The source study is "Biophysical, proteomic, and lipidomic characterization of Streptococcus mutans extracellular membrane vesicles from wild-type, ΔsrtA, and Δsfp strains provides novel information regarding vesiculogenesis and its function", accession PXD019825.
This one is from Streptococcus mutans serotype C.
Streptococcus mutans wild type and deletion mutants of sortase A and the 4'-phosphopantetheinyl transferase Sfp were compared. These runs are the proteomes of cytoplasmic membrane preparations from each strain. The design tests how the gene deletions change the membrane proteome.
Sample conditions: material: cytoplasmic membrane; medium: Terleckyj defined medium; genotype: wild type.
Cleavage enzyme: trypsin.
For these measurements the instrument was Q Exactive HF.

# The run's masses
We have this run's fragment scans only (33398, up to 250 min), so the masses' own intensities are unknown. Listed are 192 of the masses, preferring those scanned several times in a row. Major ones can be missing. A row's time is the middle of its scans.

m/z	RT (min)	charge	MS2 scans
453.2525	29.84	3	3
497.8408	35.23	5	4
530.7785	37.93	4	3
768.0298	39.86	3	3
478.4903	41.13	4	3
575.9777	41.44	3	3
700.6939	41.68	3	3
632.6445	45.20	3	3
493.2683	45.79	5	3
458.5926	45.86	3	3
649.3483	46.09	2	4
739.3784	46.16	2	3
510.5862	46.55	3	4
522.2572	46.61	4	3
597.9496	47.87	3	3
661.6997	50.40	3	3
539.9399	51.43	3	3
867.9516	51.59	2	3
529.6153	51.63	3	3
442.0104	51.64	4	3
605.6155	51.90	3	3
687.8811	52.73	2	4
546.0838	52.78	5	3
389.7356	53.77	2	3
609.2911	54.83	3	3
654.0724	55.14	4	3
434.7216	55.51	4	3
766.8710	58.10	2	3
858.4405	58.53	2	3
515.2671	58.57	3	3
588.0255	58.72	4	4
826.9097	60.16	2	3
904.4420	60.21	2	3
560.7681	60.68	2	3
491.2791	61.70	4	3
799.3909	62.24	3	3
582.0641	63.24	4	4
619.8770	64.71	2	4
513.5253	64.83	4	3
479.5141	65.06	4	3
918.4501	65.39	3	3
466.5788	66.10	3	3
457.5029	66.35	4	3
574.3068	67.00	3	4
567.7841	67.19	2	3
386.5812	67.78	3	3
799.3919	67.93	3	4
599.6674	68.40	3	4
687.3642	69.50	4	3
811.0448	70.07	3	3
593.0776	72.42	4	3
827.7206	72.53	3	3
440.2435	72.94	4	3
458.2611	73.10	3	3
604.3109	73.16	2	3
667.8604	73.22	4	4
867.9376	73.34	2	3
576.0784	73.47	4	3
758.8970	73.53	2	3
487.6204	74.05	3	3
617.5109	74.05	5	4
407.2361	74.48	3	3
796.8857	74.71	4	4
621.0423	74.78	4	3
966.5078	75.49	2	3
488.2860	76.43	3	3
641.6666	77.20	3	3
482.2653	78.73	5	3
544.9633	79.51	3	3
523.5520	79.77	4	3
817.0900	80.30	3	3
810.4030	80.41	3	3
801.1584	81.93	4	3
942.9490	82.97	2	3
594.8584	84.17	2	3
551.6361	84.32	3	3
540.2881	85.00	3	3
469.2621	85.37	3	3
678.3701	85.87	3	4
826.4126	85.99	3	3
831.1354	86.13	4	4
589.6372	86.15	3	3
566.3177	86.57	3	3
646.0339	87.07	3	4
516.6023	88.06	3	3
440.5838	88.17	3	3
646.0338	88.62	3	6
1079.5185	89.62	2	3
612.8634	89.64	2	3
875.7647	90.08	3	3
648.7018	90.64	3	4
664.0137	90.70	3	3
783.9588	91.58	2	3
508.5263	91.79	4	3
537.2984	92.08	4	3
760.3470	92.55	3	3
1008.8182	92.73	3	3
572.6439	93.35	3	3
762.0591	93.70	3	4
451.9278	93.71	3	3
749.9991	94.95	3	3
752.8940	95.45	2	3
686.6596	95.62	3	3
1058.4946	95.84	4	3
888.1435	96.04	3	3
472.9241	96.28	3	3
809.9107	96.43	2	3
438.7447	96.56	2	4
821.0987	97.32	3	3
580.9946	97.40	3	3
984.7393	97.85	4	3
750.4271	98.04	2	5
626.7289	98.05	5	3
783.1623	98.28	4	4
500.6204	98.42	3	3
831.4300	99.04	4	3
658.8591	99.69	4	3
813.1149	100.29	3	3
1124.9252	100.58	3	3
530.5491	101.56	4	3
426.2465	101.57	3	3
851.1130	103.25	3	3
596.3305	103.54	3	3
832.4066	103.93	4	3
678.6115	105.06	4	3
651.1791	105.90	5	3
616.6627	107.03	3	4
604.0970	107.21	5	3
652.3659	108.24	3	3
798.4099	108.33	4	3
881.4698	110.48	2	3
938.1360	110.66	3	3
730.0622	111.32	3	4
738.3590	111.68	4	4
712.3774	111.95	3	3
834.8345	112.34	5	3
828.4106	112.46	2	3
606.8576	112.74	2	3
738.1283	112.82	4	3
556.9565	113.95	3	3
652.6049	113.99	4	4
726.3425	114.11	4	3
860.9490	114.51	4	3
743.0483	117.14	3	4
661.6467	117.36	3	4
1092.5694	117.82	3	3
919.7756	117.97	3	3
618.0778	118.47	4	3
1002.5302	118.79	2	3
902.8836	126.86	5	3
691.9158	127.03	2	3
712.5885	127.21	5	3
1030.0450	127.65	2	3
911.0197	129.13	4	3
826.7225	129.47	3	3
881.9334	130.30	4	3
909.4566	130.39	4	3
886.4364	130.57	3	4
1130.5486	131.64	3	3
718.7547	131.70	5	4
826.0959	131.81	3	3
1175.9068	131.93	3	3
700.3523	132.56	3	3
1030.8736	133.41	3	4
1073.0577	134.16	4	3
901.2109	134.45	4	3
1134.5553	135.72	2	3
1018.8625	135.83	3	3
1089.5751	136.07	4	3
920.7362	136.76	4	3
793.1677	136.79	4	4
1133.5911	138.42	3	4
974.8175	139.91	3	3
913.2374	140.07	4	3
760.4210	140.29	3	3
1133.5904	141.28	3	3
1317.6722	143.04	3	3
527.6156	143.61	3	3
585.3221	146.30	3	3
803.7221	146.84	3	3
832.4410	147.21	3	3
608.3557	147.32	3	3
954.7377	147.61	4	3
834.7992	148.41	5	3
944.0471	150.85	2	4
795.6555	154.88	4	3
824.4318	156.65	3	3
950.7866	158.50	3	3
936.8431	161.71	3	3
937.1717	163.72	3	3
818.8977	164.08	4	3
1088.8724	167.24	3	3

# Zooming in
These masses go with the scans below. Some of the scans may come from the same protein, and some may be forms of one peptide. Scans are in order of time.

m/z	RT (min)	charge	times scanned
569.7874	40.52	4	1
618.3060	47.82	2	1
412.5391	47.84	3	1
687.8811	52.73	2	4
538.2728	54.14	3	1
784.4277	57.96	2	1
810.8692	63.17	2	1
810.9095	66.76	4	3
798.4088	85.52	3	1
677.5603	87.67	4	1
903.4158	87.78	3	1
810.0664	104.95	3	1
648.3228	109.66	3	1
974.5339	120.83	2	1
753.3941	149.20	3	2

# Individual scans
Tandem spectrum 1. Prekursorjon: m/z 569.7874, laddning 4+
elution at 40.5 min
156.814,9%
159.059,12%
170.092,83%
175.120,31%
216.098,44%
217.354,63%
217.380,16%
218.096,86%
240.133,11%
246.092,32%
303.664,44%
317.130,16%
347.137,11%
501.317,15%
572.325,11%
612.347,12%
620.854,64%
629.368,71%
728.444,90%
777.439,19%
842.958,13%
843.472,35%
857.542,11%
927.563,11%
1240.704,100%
Ranked matches:
1. NMMSQMGQKPSEAKVQQVVR, 99%
Protein: UPF0154 protein SMU_1719c (SMU_1719c, Q8DSQ4)
Interpreted peaks:
156.814,9% (?)
159.059,12% (?)
170.092,83% (?)
175.120,31% (y1)
216.098,44% (int(SQ))
217.354,63% (?)
217.380,16% (?)
218.096,86% (a2)
240.133,11% (?)
246.092,32% (b2)
303.664,44% (?)
317.130,16% (int(QMG))
347.137,11% (int(MSQ))
501.317,15% (y4)
572.325,11% (y10^2+)
612.347,12% (y5-NH3)
620.854,64% (y11^2+)
629.368,71% (y5)
728.444,90% (y6)
777.439,19% (y14^2+)
842.958,13% (y15^2+)
843.472,35% (?)
857.542,11% (?)
927.563,11% (y8)
1240.704,100% (y11)

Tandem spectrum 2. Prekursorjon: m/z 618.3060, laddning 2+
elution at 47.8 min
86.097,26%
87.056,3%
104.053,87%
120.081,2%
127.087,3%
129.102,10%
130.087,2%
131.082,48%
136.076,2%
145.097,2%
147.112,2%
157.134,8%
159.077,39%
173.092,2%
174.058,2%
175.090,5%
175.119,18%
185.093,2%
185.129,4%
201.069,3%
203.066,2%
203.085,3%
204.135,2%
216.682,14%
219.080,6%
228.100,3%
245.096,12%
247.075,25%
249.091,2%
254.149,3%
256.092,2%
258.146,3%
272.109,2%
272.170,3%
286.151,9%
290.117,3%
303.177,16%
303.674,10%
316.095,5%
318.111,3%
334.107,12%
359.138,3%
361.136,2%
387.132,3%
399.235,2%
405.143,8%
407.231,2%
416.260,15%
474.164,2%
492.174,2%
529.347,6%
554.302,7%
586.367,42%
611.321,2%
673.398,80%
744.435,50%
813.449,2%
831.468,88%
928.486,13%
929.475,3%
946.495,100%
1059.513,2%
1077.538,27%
Ranked matches:
1. SAMDSASGLIQR, 99%
Protein: ABC transporter ATP-binding protein (rgpDc, O82876)
Interpreted peaks:
86.097,26% (immonium L/I)
87.056,3% (?)
104.053,87% (immonium M)
120.081,2% (?)
127.087,3% (?)
129.102,10% (?)
130.087,2% (?)
131.082,48% (a2)
136.076,2% (?)
145.097,2% (?)
147.112,2% (?)
157.134,8% (?)
159.077,39% (b2)
173.092,2% (?)
174.058,2% (?)
175.090,5% (int(AM-CO))
175.119,18% (y1)
185.093,2% (?)
185.129,4% (?)
201.069,3% (?)
203.066,2% (int(DS))
203.085,3% (int(AM))
204.135,2% (?)
216.682,14% (?)
219.080,6% (int(MD-CO))
228.100,3% (?)
245.096,12% (?)
247.075,25% (int(MD))
249.091,2% (?)
254.149,3% (?)
256.092,2% (?)
258.146,3% (int(SGL))
272.109,2% (b3-H2O)
272.170,3% (?)
286.151,9% (y2-NH3)
290.117,3% (b3)
303.177,16% (y2)
303.674,10% (?)
316.095,5% (int(MDS-H2O))
318.111,3% (int(AMD))
334.107,12% (int(MDS))
359.138,3% (?)
361.136,2% (int(DSAS))
387.132,3% (b4-H2O)
399.235,2% (y3-NH3)
405.143,8% (b4)
407.231,2% (y8-H2O^2+)
416.260,15% (y3)
474.164,2% (b5-H2O)
492.174,2% (b5)
529.347,6% (y4)
554.302,7% (?)
586.367,42% (y5)
611.321,2% (?)
673.398,80% (y6)
744.435,50% (y7)
813.449,2% (y8-H2O)
831.468,88% (y8)
928.486,13% (y9-H2O)
929.475,3% (y9-NH3)
946.495,100% (y9)
1059.513,2% (?)
1077.538,27% (y10)

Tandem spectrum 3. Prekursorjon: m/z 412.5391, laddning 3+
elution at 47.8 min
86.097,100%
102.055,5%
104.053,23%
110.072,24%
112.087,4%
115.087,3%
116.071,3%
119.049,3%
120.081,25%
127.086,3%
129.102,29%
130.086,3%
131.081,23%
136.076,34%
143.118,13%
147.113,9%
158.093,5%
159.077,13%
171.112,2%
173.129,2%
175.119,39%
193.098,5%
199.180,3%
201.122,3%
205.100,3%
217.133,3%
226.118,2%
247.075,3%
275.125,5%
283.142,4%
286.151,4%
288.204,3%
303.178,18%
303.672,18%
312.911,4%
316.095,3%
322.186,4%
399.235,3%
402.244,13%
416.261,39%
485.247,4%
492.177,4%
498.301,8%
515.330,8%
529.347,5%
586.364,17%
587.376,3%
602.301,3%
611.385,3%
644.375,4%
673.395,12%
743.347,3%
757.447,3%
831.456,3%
Same neutral mass as scan 2, in a different charge state and at about the same time. Recurring here: that scan's b5, y1, y2, y3, y4, y5, y6 and y8.
Ranked matches:
1. SAMDSASGLIQR, 99%
Protein: ABC transporter ATP-binding protein (rgpDc, O82876)
Interpreted peaks:
86.097,100% (immonium L/I)
102.055,5% (?)
104.053,23% (immonium M)
110.072,24% (?)
112.087,4% (immonium R-NH3)
115.087,3% (?)
116.071,3% (?)
119.049,3% (?)
120.081,25% (?)
127.086,3% (?)
129.102,29% (?)
130.086,3% (?)
131.081,23% (a2)
136.076,34% (?)
143.118,13% (int(GL-CO))
147.113,9% (?)
158.093,5% (y1-NH3)
159.077,13% (b2)
171.112,2% (int(GL))
173.129,2% (?)
175.119,39% (y1)
193.098,5% (?)
199.180,3% (?)
201.122,3% (?)
205.100,3% (?)
217.133,3% (?)
226.118,2% (?)
247.075,3% (int(MD))
275.125,5% (?)
283.142,4% (?)
286.151,4% (y2-NH3)
288.204,3% (?)
303.178,18% (y2)
303.672,18% (?)
312.911,4% (?)
316.095,3% (?)
322.186,4% (?)
399.235,3% (y3-NH3)
402.244,13% (?)
416.261,39% (y3)
485.247,4% (?)
492.177,4% (b5)
498.301,8% (?)
515.330,8% (?)
529.347,5% (y4)
586.364,17% (y5)
587.376,3% (?)
602.301,3% (?)
611.385,3% (?)
644.375,4% (?)
673.395,12% (y6)
743.347,3% (?)
757.447,3% (?)
831.456,3% (y8)

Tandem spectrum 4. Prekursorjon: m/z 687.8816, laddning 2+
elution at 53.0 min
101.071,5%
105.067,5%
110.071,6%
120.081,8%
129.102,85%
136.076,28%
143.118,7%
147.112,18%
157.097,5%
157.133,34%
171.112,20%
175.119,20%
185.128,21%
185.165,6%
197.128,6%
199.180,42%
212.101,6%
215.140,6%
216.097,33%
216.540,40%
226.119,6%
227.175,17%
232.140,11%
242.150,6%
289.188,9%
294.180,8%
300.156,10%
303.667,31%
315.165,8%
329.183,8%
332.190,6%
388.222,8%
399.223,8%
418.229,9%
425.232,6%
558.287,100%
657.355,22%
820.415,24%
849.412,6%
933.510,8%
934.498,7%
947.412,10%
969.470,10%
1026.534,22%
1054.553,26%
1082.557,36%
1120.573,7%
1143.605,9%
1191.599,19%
Ranked matches:
1. IISQIYVPEQGK, 99%
Protein: ABC transporter ATP-binding protein (rgpDc, O82876)
Interpreted peaks:
101.071,5% (immonium Q)
105.067,5% (?)
110.071,6% (?)
120.081,8% (?)
129.102,85% (y1-H2O)
136.076,28% (immonium Y)
143.118,7% (?)
147.112,18% (y1)
157.097,5% (?)
157.133,34% (?)
171.112,20% (?)
175.119,20% (?)
185.128,21% (?)
185.165,6% (?)
197.128,6% (?)
199.180,42% (a2)
212.101,6% (?)
215.140,6% (?)
216.097,33% (?)
216.540,40% (?)
226.119,6% (?)
227.175,17% (b2)
232.140,11% (?)
242.150,6% (?)
289.188,9% (?)
294.180,8% (?)
300.156,10% (?)
303.667,31% (?)
315.165,8% (y3-NH3)
329.183,8% (y6^2+)
332.190,6% (y3)
388.222,8% (?)
399.223,8% (?)
418.229,9% (?)
425.232,6% (b4-NH3)
558.287,100% (y5)
657.355,22% (y6)
820.415,24% (y7)
849.412,6% (?)
933.510,8% (y8)
934.498,7% (?)
947.412,10% (?)
969.470,10% (?)
1026.534,22% (b9-NH3)
1054.553,26% (?)
1082.557,36% (?)
1120.573,7% (?)
1143.605,9% (?)
1191.599,19% (?)

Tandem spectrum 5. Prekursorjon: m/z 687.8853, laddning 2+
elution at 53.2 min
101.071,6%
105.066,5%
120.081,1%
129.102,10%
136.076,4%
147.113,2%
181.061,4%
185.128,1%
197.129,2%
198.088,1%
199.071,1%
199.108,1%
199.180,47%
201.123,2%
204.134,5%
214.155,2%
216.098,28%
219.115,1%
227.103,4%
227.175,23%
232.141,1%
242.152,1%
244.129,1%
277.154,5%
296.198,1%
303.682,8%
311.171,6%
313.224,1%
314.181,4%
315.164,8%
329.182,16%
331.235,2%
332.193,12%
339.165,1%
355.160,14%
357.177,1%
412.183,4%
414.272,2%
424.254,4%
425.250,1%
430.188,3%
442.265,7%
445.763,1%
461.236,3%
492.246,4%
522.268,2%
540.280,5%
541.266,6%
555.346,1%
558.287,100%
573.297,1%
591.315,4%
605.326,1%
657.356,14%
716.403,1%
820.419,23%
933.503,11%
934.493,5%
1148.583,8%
Same precursor as scan 4 and at about the same time. Shared peaks include that scan's b2, y1, y3, y5, y6, y6^2+, y7 and y8.
Ranked matches:
1. IISQIYVPEQGK, 99%
Protein: ABC transporter ATP-binding protein (rgpDc, O82876)
Interpreted peaks:
101.071,6% (immonium Q)
105.066,5% (?)
120.081,1% (?)
129.102,10% (y1-H2O)
136.076,4% (immonium Y)
147.113,2% (y1)
181.061,4% (?)
185.128,1% (?)
197.129,2% (int(VP))
198.088,1% (int(SQ-H2O))
199.071,1% (?)
199.108,1% (int(PE-CO))
199.180,47% (a2)
201.123,2% (int(IS))
204.134,5% (y2)
214.155,2% (int(QI-CO))
216.098,28% (int(SQ))
219.115,1% (?)
227.103,4% (int(PE))
227.175,23% (b2)
232.141,1% (?)
242.152,1% (int(QI))
244.129,1% (?)
277.154,5% (int(IY))
296.198,1% (b3-H2O)
303.682,8% (?)
311.171,6% (?)
313.224,1% (?)
314.181,4% (y3-H2O)
315.164,8% (y3-NH3)
329.182,16% (y6^2+)
331.235,2% (?)
332.193,12% (y3)
339.165,1% (?)
355.160,14% (int(PEQ))
357.177,1% (?)
412.183,4% (int(PEQG))
414.272,2% (a4)
424.254,4% (b4-H2O)
425.250,1% (?)
430.188,3% (?)
442.265,7% (b4)
445.763,1% (?)
461.236,3% (y4)
492.246,4% (int(SQIY))
522.268,2% (?)
540.280,5% (y5-H2O)
541.266,6% (y5-NH3)
555.346,1% (b5)
558.287,100% (y5)
573.297,1% (?)
591.315,4% (?)
605.326,1% (?)
657.356,14% (y6)
716.403,1% (?)
820.419,23% (y7)
933.503,11% (y8)
934.493,5% (?)
1148.583,8% (y10)

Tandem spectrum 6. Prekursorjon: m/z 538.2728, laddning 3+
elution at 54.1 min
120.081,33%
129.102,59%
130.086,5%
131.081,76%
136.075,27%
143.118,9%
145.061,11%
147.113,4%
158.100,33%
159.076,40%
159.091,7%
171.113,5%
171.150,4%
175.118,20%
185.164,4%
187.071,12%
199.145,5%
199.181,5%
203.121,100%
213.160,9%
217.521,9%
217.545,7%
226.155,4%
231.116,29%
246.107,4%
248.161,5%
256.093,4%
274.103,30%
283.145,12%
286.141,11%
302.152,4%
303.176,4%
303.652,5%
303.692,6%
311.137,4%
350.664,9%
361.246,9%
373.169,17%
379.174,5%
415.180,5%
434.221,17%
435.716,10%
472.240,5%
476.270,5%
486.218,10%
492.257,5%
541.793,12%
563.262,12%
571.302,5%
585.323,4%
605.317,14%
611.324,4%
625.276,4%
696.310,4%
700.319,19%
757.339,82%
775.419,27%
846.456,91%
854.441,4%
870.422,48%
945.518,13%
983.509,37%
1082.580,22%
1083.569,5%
Ranked matches:
1. SASGEVVLIGHEMGAR, 99%
Protein: Alpha/beta superfamily hydrolase (SMU_1337c, Q8DTK0)
Interpreted peaks:
120.081,33% (?)
129.102,59% (?)
130.086,5% (?)
131.081,76% (a2)
136.075,27% (?)
143.118,9% (?)
145.061,11% (?)
147.113,4% (?)
158.100,33% (?)
159.076,40% (b2)
159.091,7% (?)
171.113,5% (?)
171.150,4% (?)
175.118,20% (y1)
185.164,4% (?)
187.071,12% (?)
199.145,5% (?)
199.181,5% (?)
203.121,100% (?)
213.160,9% (?)
217.521,9% (?)
217.545,7% (?)
226.155,4% (?)
231.116,29% (?)
246.107,4% (b3)
248.161,5% (?)
256.093,4% (int(SGE-H2O))
274.103,30% (int(SGE))
283.145,12% (?)
286.141,11% (int(GEV))
302.152,4% (?)
303.176,4% (y3)
303.652,5% (?)
303.692,6% (?)
311.137,4% (?)
350.664,9% (y6^2+)
361.246,9% (?)
373.169,17% (int(SGEV))
379.174,5% (y7^2+)
415.180,5% (?)
434.221,17% (y4)
435.716,10% (y8^2+)
472.240,5% (?)
476.270,5% (?)
486.218,10% (?)
492.257,5% (y9^2+)
541.793,12% (y10^2+)
563.262,12% (y5)
571.302,5% (?)
585.323,4% (?)
605.317,14% (?)
611.324,4% (?)
625.276,4% (?)
696.310,4% (?)
700.319,19% (y6)
757.339,82% (y7)
775.419,27% (?)
846.456,91% (?)
854.441,4% (?)
870.422,48% (y8)
945.518,13% (?)
983.509,37% (y9)
1082.580,22% (y10)
1083.569,5% (?)
Likely also present: MVAGLEDITK/2 at m/z 538.79, with y1 at 147.113 | b2 at 231.116 | y2 at 248.161 | b3 at 302.152 | y3 at 361.246 | y4 at 476.270 | y5 at 605.317 | y7 at 775.419 | y8 at 846.456

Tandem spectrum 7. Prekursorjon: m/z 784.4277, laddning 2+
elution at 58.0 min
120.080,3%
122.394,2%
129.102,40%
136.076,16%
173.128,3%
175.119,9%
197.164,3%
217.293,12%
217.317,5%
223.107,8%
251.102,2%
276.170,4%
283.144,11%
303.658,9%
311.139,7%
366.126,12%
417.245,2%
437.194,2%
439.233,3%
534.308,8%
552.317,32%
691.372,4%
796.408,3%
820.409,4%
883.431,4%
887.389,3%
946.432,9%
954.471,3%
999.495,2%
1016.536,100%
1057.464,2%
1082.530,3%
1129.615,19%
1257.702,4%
Ranked matches:
1. YFKLPVESTQSLR, 99%
Protein: ABC transporter ATP-binding protein (rgpDc, O82876)
Interpreted peaks:
120.080,3% (immonium F)
122.394,2% (?)
129.102,40% (?)
136.076,16% (immonium Y)
173.128,3% (?)
175.119,9% (y1)
197.164,3% (?)
217.293,12% (?)
217.317,5% (?)
223.107,8% (?)
251.102,2% (?)
276.170,4% (int(FK))
283.144,11% (a2)
303.658,9% (?)
311.139,7% (b2)
366.126,12% (?)
417.245,2% (?)
437.194,2% (?)
439.233,3% (b3)
534.308,8% (b4-H2O)
552.317,32% (b4)
691.372,4% (y6)
796.408,3% (?)
820.409,4% (y7)
883.431,4% (?)
887.389,3% (?)
946.432,9% (?)
954.471,3% (?)
999.495,2% (?)
1016.536,100% (y9)
1057.464,2% (?)
1082.530,3% (?)
1129.615,19% (y10)
1257.702,4% (y11)

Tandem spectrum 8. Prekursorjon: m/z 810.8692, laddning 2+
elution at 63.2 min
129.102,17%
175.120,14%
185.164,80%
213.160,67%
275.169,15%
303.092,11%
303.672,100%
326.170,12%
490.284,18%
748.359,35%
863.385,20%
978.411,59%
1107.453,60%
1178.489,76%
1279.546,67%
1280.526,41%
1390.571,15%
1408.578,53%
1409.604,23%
Ranked matches:
1. VLETAEDDEEALMR, 90%
Protein: Uncharacterized protein (SMU_1453c, Q8DTA5)
Interpreted peaks:
129.102,17% (?)
175.120,14% (y1)
185.164,80% (a2)
213.160,67% (b2)
275.169,15% (?)
303.092,11% (?)
303.672,100% (?)
326.170,12% (?)
490.284,18% (?)
748.359,35% (y6)
863.385,20% (y7)
978.411,59% (y8)
1107.453,60% (y9)
1178.489,76% (y10)
1279.546,67% (y11)
1280.526,41% (?)
1390.571,15% (y12-H2O)
1408.578,53% (y12)
1409.604,23% (?)

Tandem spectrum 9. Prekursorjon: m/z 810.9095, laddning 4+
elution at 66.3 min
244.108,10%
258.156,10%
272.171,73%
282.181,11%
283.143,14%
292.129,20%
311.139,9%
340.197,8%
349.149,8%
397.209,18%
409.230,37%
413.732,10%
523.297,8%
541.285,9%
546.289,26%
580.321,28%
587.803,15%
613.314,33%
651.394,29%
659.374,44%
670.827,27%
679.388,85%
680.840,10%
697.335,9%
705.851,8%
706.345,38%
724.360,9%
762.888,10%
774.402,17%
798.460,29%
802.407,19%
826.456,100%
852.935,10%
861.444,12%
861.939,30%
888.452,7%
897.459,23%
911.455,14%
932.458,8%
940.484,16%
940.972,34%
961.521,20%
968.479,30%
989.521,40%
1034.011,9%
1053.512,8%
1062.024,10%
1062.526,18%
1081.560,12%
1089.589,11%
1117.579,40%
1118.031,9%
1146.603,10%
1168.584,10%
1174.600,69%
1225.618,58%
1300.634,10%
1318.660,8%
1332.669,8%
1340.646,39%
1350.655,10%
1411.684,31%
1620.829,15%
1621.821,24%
Ranked matches:
1. MITSKDNLTLIFVHAC[+57.0215]GVGNWMWYKQK, 60%
2. something else, 40%
Protein: Alpha/beta superfamily hydrolase (SMU_1337c, Q8DTK0), if the peptide is right
Interpreted peaks:
244.108,10% (?)
258.156,10% (?)
272.171,73% (?)
282.181,11% (?)
283.143,14% (?)
292.129,20% (?)
311.139,9% (?)
340.197,8% (?)
349.149,8% (?)
397.209,18% (?)
409.230,37% (?)
413.732,10% (?)
523.297,8% (?)
541.285,9% (?)
546.289,26% (?)
580.321,28% (?)
587.803,15% (?)
613.314,33% (?)
651.394,29% (?)
659.374,44% (?)
670.827,27% (?)
679.388,85% (?)
680.840,10% (?)
697.335,9% (?)
705.851,8% (?)
706.345,38% (?)
724.360,9% (?)
762.888,10% (?)
774.402,17% (?)
798.460,29% (?)
802.407,19% (?)
826.456,100% (?)
852.935,10% (?)
861.444,12% (?)
861.939,30% (?)
888.452,7% (?)
897.459,23% (?)
911.455,14% (?)
932.458,8% (y15^2+)
940.484,16% (?)
940.972,34% (?)
961.521,20% (?)
968.479,30% (?)
989.521,40% (?)
1034.011,9% (?)
1053.512,8% (?)
1062.024,10% (?)
1062.526,18% (y17^2+)
1081.560,12% (?)
1089.589,11% (?)
1117.579,40% (b10)
1118.031,9% (?)
1146.603,10% (?)
1168.584,10% (?)
1174.600,69% (?)
1225.618,58% (?)
1300.634,10% (?)
1318.660,8% (?)
1332.669,8% (?)
1340.646,39% (y22^2+)
1350.655,10% (?)
1411.684,31% (?)
1620.829,15% (?)
1621.821,24% (?)

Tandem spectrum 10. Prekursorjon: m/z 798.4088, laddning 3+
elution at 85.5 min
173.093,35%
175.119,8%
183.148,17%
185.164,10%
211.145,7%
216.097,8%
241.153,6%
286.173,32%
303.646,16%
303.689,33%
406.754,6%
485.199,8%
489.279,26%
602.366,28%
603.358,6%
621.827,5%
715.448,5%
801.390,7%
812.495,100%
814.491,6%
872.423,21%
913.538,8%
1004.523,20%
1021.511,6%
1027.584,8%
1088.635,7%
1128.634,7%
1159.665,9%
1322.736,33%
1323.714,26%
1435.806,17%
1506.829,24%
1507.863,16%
Ranked matches:
1. DKQGQMLAFSSATNTPIISINR as its M+1 isotope, 85%
2. something else, 15%
Protein: ABC transporter ATP-binding protein (rgpDc, O82876)
Interpreted peaks:
173.093,35% (?)
175.119,8% (y1)
183.148,17% (?)
185.164,10% (?)
211.145,7% (?)
216.097,8% (?)
241.153,6% (?)
286.173,32% (?)
303.646,16% (?)
303.689,33% (?)
406.754,6% (y7^2+)
485.199,8% (?)
489.279,26% (y4)
602.366,28% (y5)
603.358,6% (?)
621.827,5% (?)
715.448,5% (y6)
801.390,7% (b7)
812.495,100% (y7)
814.491,6% (?)
872.423,21% (b8)
913.538,8% (y8)
1004.523,20% (?)
1021.511,6% (?)
1027.584,8% (y9)
1088.635,7% (?)
1128.634,7% (y10)
1159.665,9% (?)
1322.736,33% (?)
1323.714,26% (?)
1435.806,17% (?)
1506.829,24% (?)
1507.863,16% (?)

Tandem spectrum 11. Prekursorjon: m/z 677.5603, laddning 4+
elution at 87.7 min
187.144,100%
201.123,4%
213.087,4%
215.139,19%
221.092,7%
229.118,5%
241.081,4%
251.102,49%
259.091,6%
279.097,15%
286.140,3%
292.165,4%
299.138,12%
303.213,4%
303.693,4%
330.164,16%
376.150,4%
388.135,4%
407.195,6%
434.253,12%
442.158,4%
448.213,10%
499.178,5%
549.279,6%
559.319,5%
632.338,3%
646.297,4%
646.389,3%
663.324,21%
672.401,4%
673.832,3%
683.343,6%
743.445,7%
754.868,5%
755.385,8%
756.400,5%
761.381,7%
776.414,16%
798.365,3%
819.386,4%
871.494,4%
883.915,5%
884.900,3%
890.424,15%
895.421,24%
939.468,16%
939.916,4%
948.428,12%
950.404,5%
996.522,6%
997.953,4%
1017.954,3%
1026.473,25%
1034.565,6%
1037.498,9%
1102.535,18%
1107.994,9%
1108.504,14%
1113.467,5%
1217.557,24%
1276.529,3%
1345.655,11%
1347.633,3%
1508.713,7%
Ranked matches:
1. TLDYYGVEEEYKDYYLNDMKR, 99%
Protein: Alpha/beta superfamily hydrolase (SMU_1337c, Q8DTK0)
Interpreted peaks:
187.144,100% (a2)
201.123,4% (int(LD-CO))
213.087,4% (?)
215.139,19% (b2)
221.092,7% (int(YG))
229.118,5% (int(LD))
241.081,4% (int(EE-H2O))
251.102,49% (int(DY-CO))
259.091,6% (int(EE))
279.097,15% (int(DY))
286.140,3% (int(GVE))
292.165,4% (int(YK))
299.138,12% (?)
303.213,4% (y2)
303.693,4% (?)
330.164,16% (b3)
376.150,4% (?)
388.135,4% (int(EEE))
407.195,6% (?)
434.253,12% (y3)
442.158,4% (int(DYY))
448.213,10% (?)
499.178,5% (int(DYYG))
549.279,6% (y4)
559.319,5% (?)
632.338,3% (?)
646.297,4% (y5-NH3)
646.389,3% (?)
663.324,21% (y5)
672.401,4% (?)
673.832,3% (?)
683.343,6% (?)
743.445,7% (?)
754.868,5% (y11^2+)
755.385,8% (?)
756.400,5% (?)
761.381,7% (?)
776.414,16% (y6)
798.365,3% (?)
819.386,4% (y12^2+)
871.494,4% (?)
883.915,5% (y13^2+)
884.900,3% (?)
890.424,15% (?)
895.421,24% (?)
939.468,16% (y7)
939.916,4% (y14-NH3^2+)
948.428,12% (y14^2+)
950.404,5% (?)
996.522,6% (?)
997.953,4% (y15^2+)
1017.954,3% (y16-NH3^2+)
1026.473,25% (y16^2+)
1034.565,6% (?)
1037.498,9% (?)
1102.535,18% (y8)
1107.994,9% (y17^2+)
1108.504,14% (y17^2+ 13C)
1113.467,5% (?)
1217.557,24% (y9)
1276.529,3% (?)
1345.655,11% (y10)
1347.633,3% (?)
1508.713,7% (y11)
Likely also present: KGVAEFEEFTPDYLMEK/3 at m/z 678.32, with y3 at 407.195 | b6 at 632.338 | y5 at 683.343 | b7 at 761.381 | y6 at 798.365 | b8 at 890.424 | y7 at 895.421 | b9 at 1037.498

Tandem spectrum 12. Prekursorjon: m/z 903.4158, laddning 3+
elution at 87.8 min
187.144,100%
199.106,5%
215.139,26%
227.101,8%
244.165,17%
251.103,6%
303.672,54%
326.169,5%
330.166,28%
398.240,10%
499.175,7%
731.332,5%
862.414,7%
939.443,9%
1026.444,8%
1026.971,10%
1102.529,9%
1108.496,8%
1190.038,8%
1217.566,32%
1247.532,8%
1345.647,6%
Ranked matches:
1. TLDYYGVEEEYKDYYLNDMKR as its M+1 isotope, 90%
Protein: Alpha/beta superfamily hydrolase (SMU_1337c, Q8DTK0)
Interpreted peaks:
187.144,100% (a2)
199.106,5% (?)
215.139,26% (b2)
227.101,8% (?)
244.165,17% (?)
251.103,6% (?)
303.672,54% (?)
326.169,5% (?)
330.166,28% (b3)
398.240,10% (?)
499.175,7% (?)
731.332,5% (?)
862.414,7% (?)
939.443,9% (?)
1026.444,8% (?)
1026.971,10% (?)
1102.529,9% (y8)
1108.496,8% (?)
1190.038,8% (?)
1217.566,32% (y9)
1247.532,8% (?)
1345.647,6% (y10)

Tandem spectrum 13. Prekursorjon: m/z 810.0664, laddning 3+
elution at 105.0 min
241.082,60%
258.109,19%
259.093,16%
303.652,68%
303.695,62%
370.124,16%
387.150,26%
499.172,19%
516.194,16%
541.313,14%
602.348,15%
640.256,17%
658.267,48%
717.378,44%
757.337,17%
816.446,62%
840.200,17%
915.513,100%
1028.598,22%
Ranked matches:
1. QEEEAAVQEEEQIVVDNLEVK, 99%
Protein: ABC transporter ATP-binding protein (rgpDc, O82876)
Interpreted peaks:
241.082,60% (b2-NH3)
258.109,19% (b2)
259.093,16% (int(EE))
303.652,68% (?)
303.695,62% (?)
370.124,16% (b3-NH3)
387.150,26% (b3)
499.172,19% (b4-NH3)
516.194,16% (b4)
541.313,14% (?)
602.348,15% (y5)
640.256,17% (b6-H2O)
658.267,48% (b6)
717.378,44% (y6)
757.337,17% (b7)
816.446,62% (y7)
840.200,17% (?)
915.513,100% (y8)
1028.598,22% (y9)

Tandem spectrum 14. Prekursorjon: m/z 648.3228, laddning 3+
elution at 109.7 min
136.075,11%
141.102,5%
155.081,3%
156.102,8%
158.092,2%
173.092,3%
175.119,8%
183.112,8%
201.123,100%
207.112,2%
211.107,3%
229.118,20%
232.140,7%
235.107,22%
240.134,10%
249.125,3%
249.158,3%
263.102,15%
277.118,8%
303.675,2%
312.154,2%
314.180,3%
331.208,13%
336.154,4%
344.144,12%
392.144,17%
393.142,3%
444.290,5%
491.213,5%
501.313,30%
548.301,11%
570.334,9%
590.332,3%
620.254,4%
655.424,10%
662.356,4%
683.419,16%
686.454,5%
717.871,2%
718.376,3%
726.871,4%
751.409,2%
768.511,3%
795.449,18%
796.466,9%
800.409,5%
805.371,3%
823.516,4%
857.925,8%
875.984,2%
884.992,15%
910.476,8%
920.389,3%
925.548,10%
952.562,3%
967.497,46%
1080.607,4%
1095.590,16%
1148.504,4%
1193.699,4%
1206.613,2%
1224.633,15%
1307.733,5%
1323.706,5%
Ranked matches:
1. DIDFEVEKGDFFGIVGR, 99%
Protein: ABC transporter ATP-binding protein (rgpDc, O82876)
Interpreted peaks:
136.075,11% (?)
141.102,5% (?)
155.081,3% (?)
156.102,8% (?)
158.092,2% (y1-NH3)
173.092,3% (?)
175.119,8% (y1)
183.112,8% (?)
201.123,100% (a2)
207.112,2% (?)
211.107,3% (b2-H2O)
229.118,20% (b2)
232.140,7% (y2)
235.107,22% (int(DF-CO))
240.134,10% (?)
249.125,3% (int(FE-CO))
249.158,3% (?)
263.102,15% (int(DF))
277.118,8% (int(FE))
303.675,2% (?)
312.154,2% (?)
314.180,3% (y3-NH3)
331.208,13% (y3)
336.154,4% (?)
344.144,12% (b3)
392.144,17% (int(DFE))
393.142,3% (?)
444.290,5% (y4)
491.213,5% (b4)
501.313,30% (y5)
548.301,11% (y10^2+)
570.334,9% (?)
590.332,3% (?)
620.254,4% (b5)
655.424,10% (?)
662.356,4% (y12^2+)
683.419,16% (?)
686.454,5% (?)
717.871,2% (y13-H2O^2+)
718.376,3% (y13-H2O^2+ 13C)
726.871,4% (y13^2+)
751.409,2% (?)
768.511,3% (?)
795.449,18% (y7)
796.466,9% (?)
800.409,5% (y14^2+)
805.371,3% (?)
823.516,4% (?)
857.925,8% (y15^2+)
875.984,2% (?)
884.992,15% (?)
910.476,8% (y8)
920.389,3% (?)
925.548,10% (?)
952.562,3% (?)
967.497,46% (y9)
1080.607,4% (?)
1095.590,16% (y10)
1148.504,4% (b10)
1193.699,4% (?)
1206.613,2% (y11-H2O)
1224.633,15% (y11)
1307.733,5% (?)
1323.706,5% (y12)
Likely also present: VRLSNLIEVTAYIPGIGHNLQEHSVVLIR/5 at m/z 648.97, with b5 at 570.334 | b6 at 683.419 | y6 at 686.454 | y7 at 823.516 | b8 at 925.548 | y9 at 1080.607 | y10 at 1193.699 | y11 at 1307.733

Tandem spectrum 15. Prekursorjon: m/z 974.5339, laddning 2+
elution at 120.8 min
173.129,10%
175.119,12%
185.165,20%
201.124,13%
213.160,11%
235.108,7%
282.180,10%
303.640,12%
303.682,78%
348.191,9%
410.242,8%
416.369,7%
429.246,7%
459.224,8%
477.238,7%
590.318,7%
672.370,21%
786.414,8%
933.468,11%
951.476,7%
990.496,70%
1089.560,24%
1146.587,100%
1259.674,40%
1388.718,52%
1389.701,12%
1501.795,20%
Ranked matches:
1. LVSFIELGVGFNPELTGR, 99%
Protein: ABC transporter ATP-binding protein (rgpDc, O82876)
Interpreted peaks:
173.129,10% (?)
175.119,12% (y1)
185.165,20% (a2)
201.124,13% (?)
213.160,11% (b2)
235.108,7% (int(SF))
282.180,10% (b3-H2O)
303.640,12% (?)
303.682,78% (?)
348.191,9% (int(SFI))
410.242,8% (?)
416.369,7% (?)
429.246,7% (b4-H2O)
459.224,8% (?)
477.238,7% (?)
590.318,7% (?)
672.370,21% (y6)
786.414,8% (y7)
933.468,11% (y8)
951.476,7% (?)
990.496,70% (y9)
1089.560,24% (y10)
1146.587,100% (y11)
1259.674,40% (y12)
1388.718,52% (y13)
1389.701,12% (?)
1501.795,20% (y14)

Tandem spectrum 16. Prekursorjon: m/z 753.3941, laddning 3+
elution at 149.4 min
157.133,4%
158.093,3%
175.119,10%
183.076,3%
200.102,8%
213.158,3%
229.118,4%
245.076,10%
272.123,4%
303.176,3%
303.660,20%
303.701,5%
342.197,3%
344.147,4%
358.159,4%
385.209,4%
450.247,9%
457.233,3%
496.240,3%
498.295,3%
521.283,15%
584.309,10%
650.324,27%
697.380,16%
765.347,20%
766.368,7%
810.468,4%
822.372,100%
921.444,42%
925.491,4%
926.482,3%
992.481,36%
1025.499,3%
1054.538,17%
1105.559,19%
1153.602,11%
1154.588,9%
Ranked matches:
1. AQGDVLILDEVLAVGDEAFQR, 99%
Protein: ABC transporter ATP-binding protein (rgpDc, O82876)
Interpreted peaks:
157.133,4% (?)
158.093,3% (y1-NH3)
175.119,10% (y1)
183.076,3% (b2-NH3)
200.102,8% (b2)
213.158,3% (int(VL))
229.118,4% (int(LD))
245.076,10% (int(DE))
272.123,4% (int(GDV))
303.176,3% (y2)
303.660,20% (?)
303.701,5% (?)
342.197,3% (?)
344.147,4% (int(DEV))
358.159,4% (int(LDE))
385.209,4% (int(GDVL))
450.247,9% (y3)
457.233,3% (?)
496.240,3% (?)
498.295,3% (?)
521.283,15% (y4)
584.309,10% (b6)
650.324,27% (y5)
697.380,16% (b7)
765.347,20% (y6)
766.368,7% (?)
810.468,4% (b8)
822.372,100% (y7)
921.444,42% (y8)
925.491,4% (b9)
926.482,3% (?)
992.481,36% (y9)
1025.499,3% (?)
1054.538,17% (b10)
1105.559,19% (y10)
1153.602,11% (b11)
1154.588,9% (?)

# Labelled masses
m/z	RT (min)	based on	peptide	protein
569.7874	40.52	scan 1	NMMSQMGQKPSEAKVQQVVR	SMU_1719c
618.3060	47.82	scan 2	SAMDSASGLIQR	rgpDc
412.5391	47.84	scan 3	SAMDSASGLIQR	rgpDc
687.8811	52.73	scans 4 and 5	IISQIYVPEQGK	rgpDc
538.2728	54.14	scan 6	SASGEVVLIGHEMGAR	Alpha/beta superfamily hydrolase (Q8DTK0)
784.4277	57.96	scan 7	YFKLPVESTQSLR	rgpDc
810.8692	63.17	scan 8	VLETAEDDEEALMR	Uncharacterized protein (Q8DTA5)
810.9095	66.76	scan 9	MITSKDNLTLIFVHAC[+57.0215]GVGNWMWYKQK (uncertain)	Alpha/beta superfamily hydrolase (Q8DTK0), if the peptide is right
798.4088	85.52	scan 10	DKQGQMLAFSSATNTPIISINR as its M+1 isotope	rgpDc
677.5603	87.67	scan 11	TLDYYGVEEEYKDYYLNDMKR	Alpha/beta superfamily hydrolase (Q8DTK0)
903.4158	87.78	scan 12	TLDYYGVEEEYKDYYLNDMKR as its M+1 isotope	Alpha/beta superfamily hydrolase (Q8DTK0)
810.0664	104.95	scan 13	QEEEAAVQEEEQIVVDNLEVK	rgpDc
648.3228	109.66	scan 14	DIDFEVEKGDFFGIVGR	rgpDc
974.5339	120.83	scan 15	LVSFIELGVGFNPELTGR	rgpDc
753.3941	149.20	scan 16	AQGDVLILDEVLAVGDEAFQR	rgpDc

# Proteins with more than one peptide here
- Scans 2, 3, 4, 5, 7, 10, 13, 14, 15 and 16: 8 peptides of ABC transporter ATP-binding protein (rgpDc, O82876). These scans cover residues 16-28, 49-65, 76-87, 94-111, 168-188, 255-275, 357-378 and 387-398 of its 405 residues.
- Scans 6, 11 and 12: 2 peptides of Alpha/beta superfamily hydrolase (SMU_1337c, Q8DTK0). These scans cover residues 67-82 and 143-163 of its 249 residues. Scan 9 may belong here too.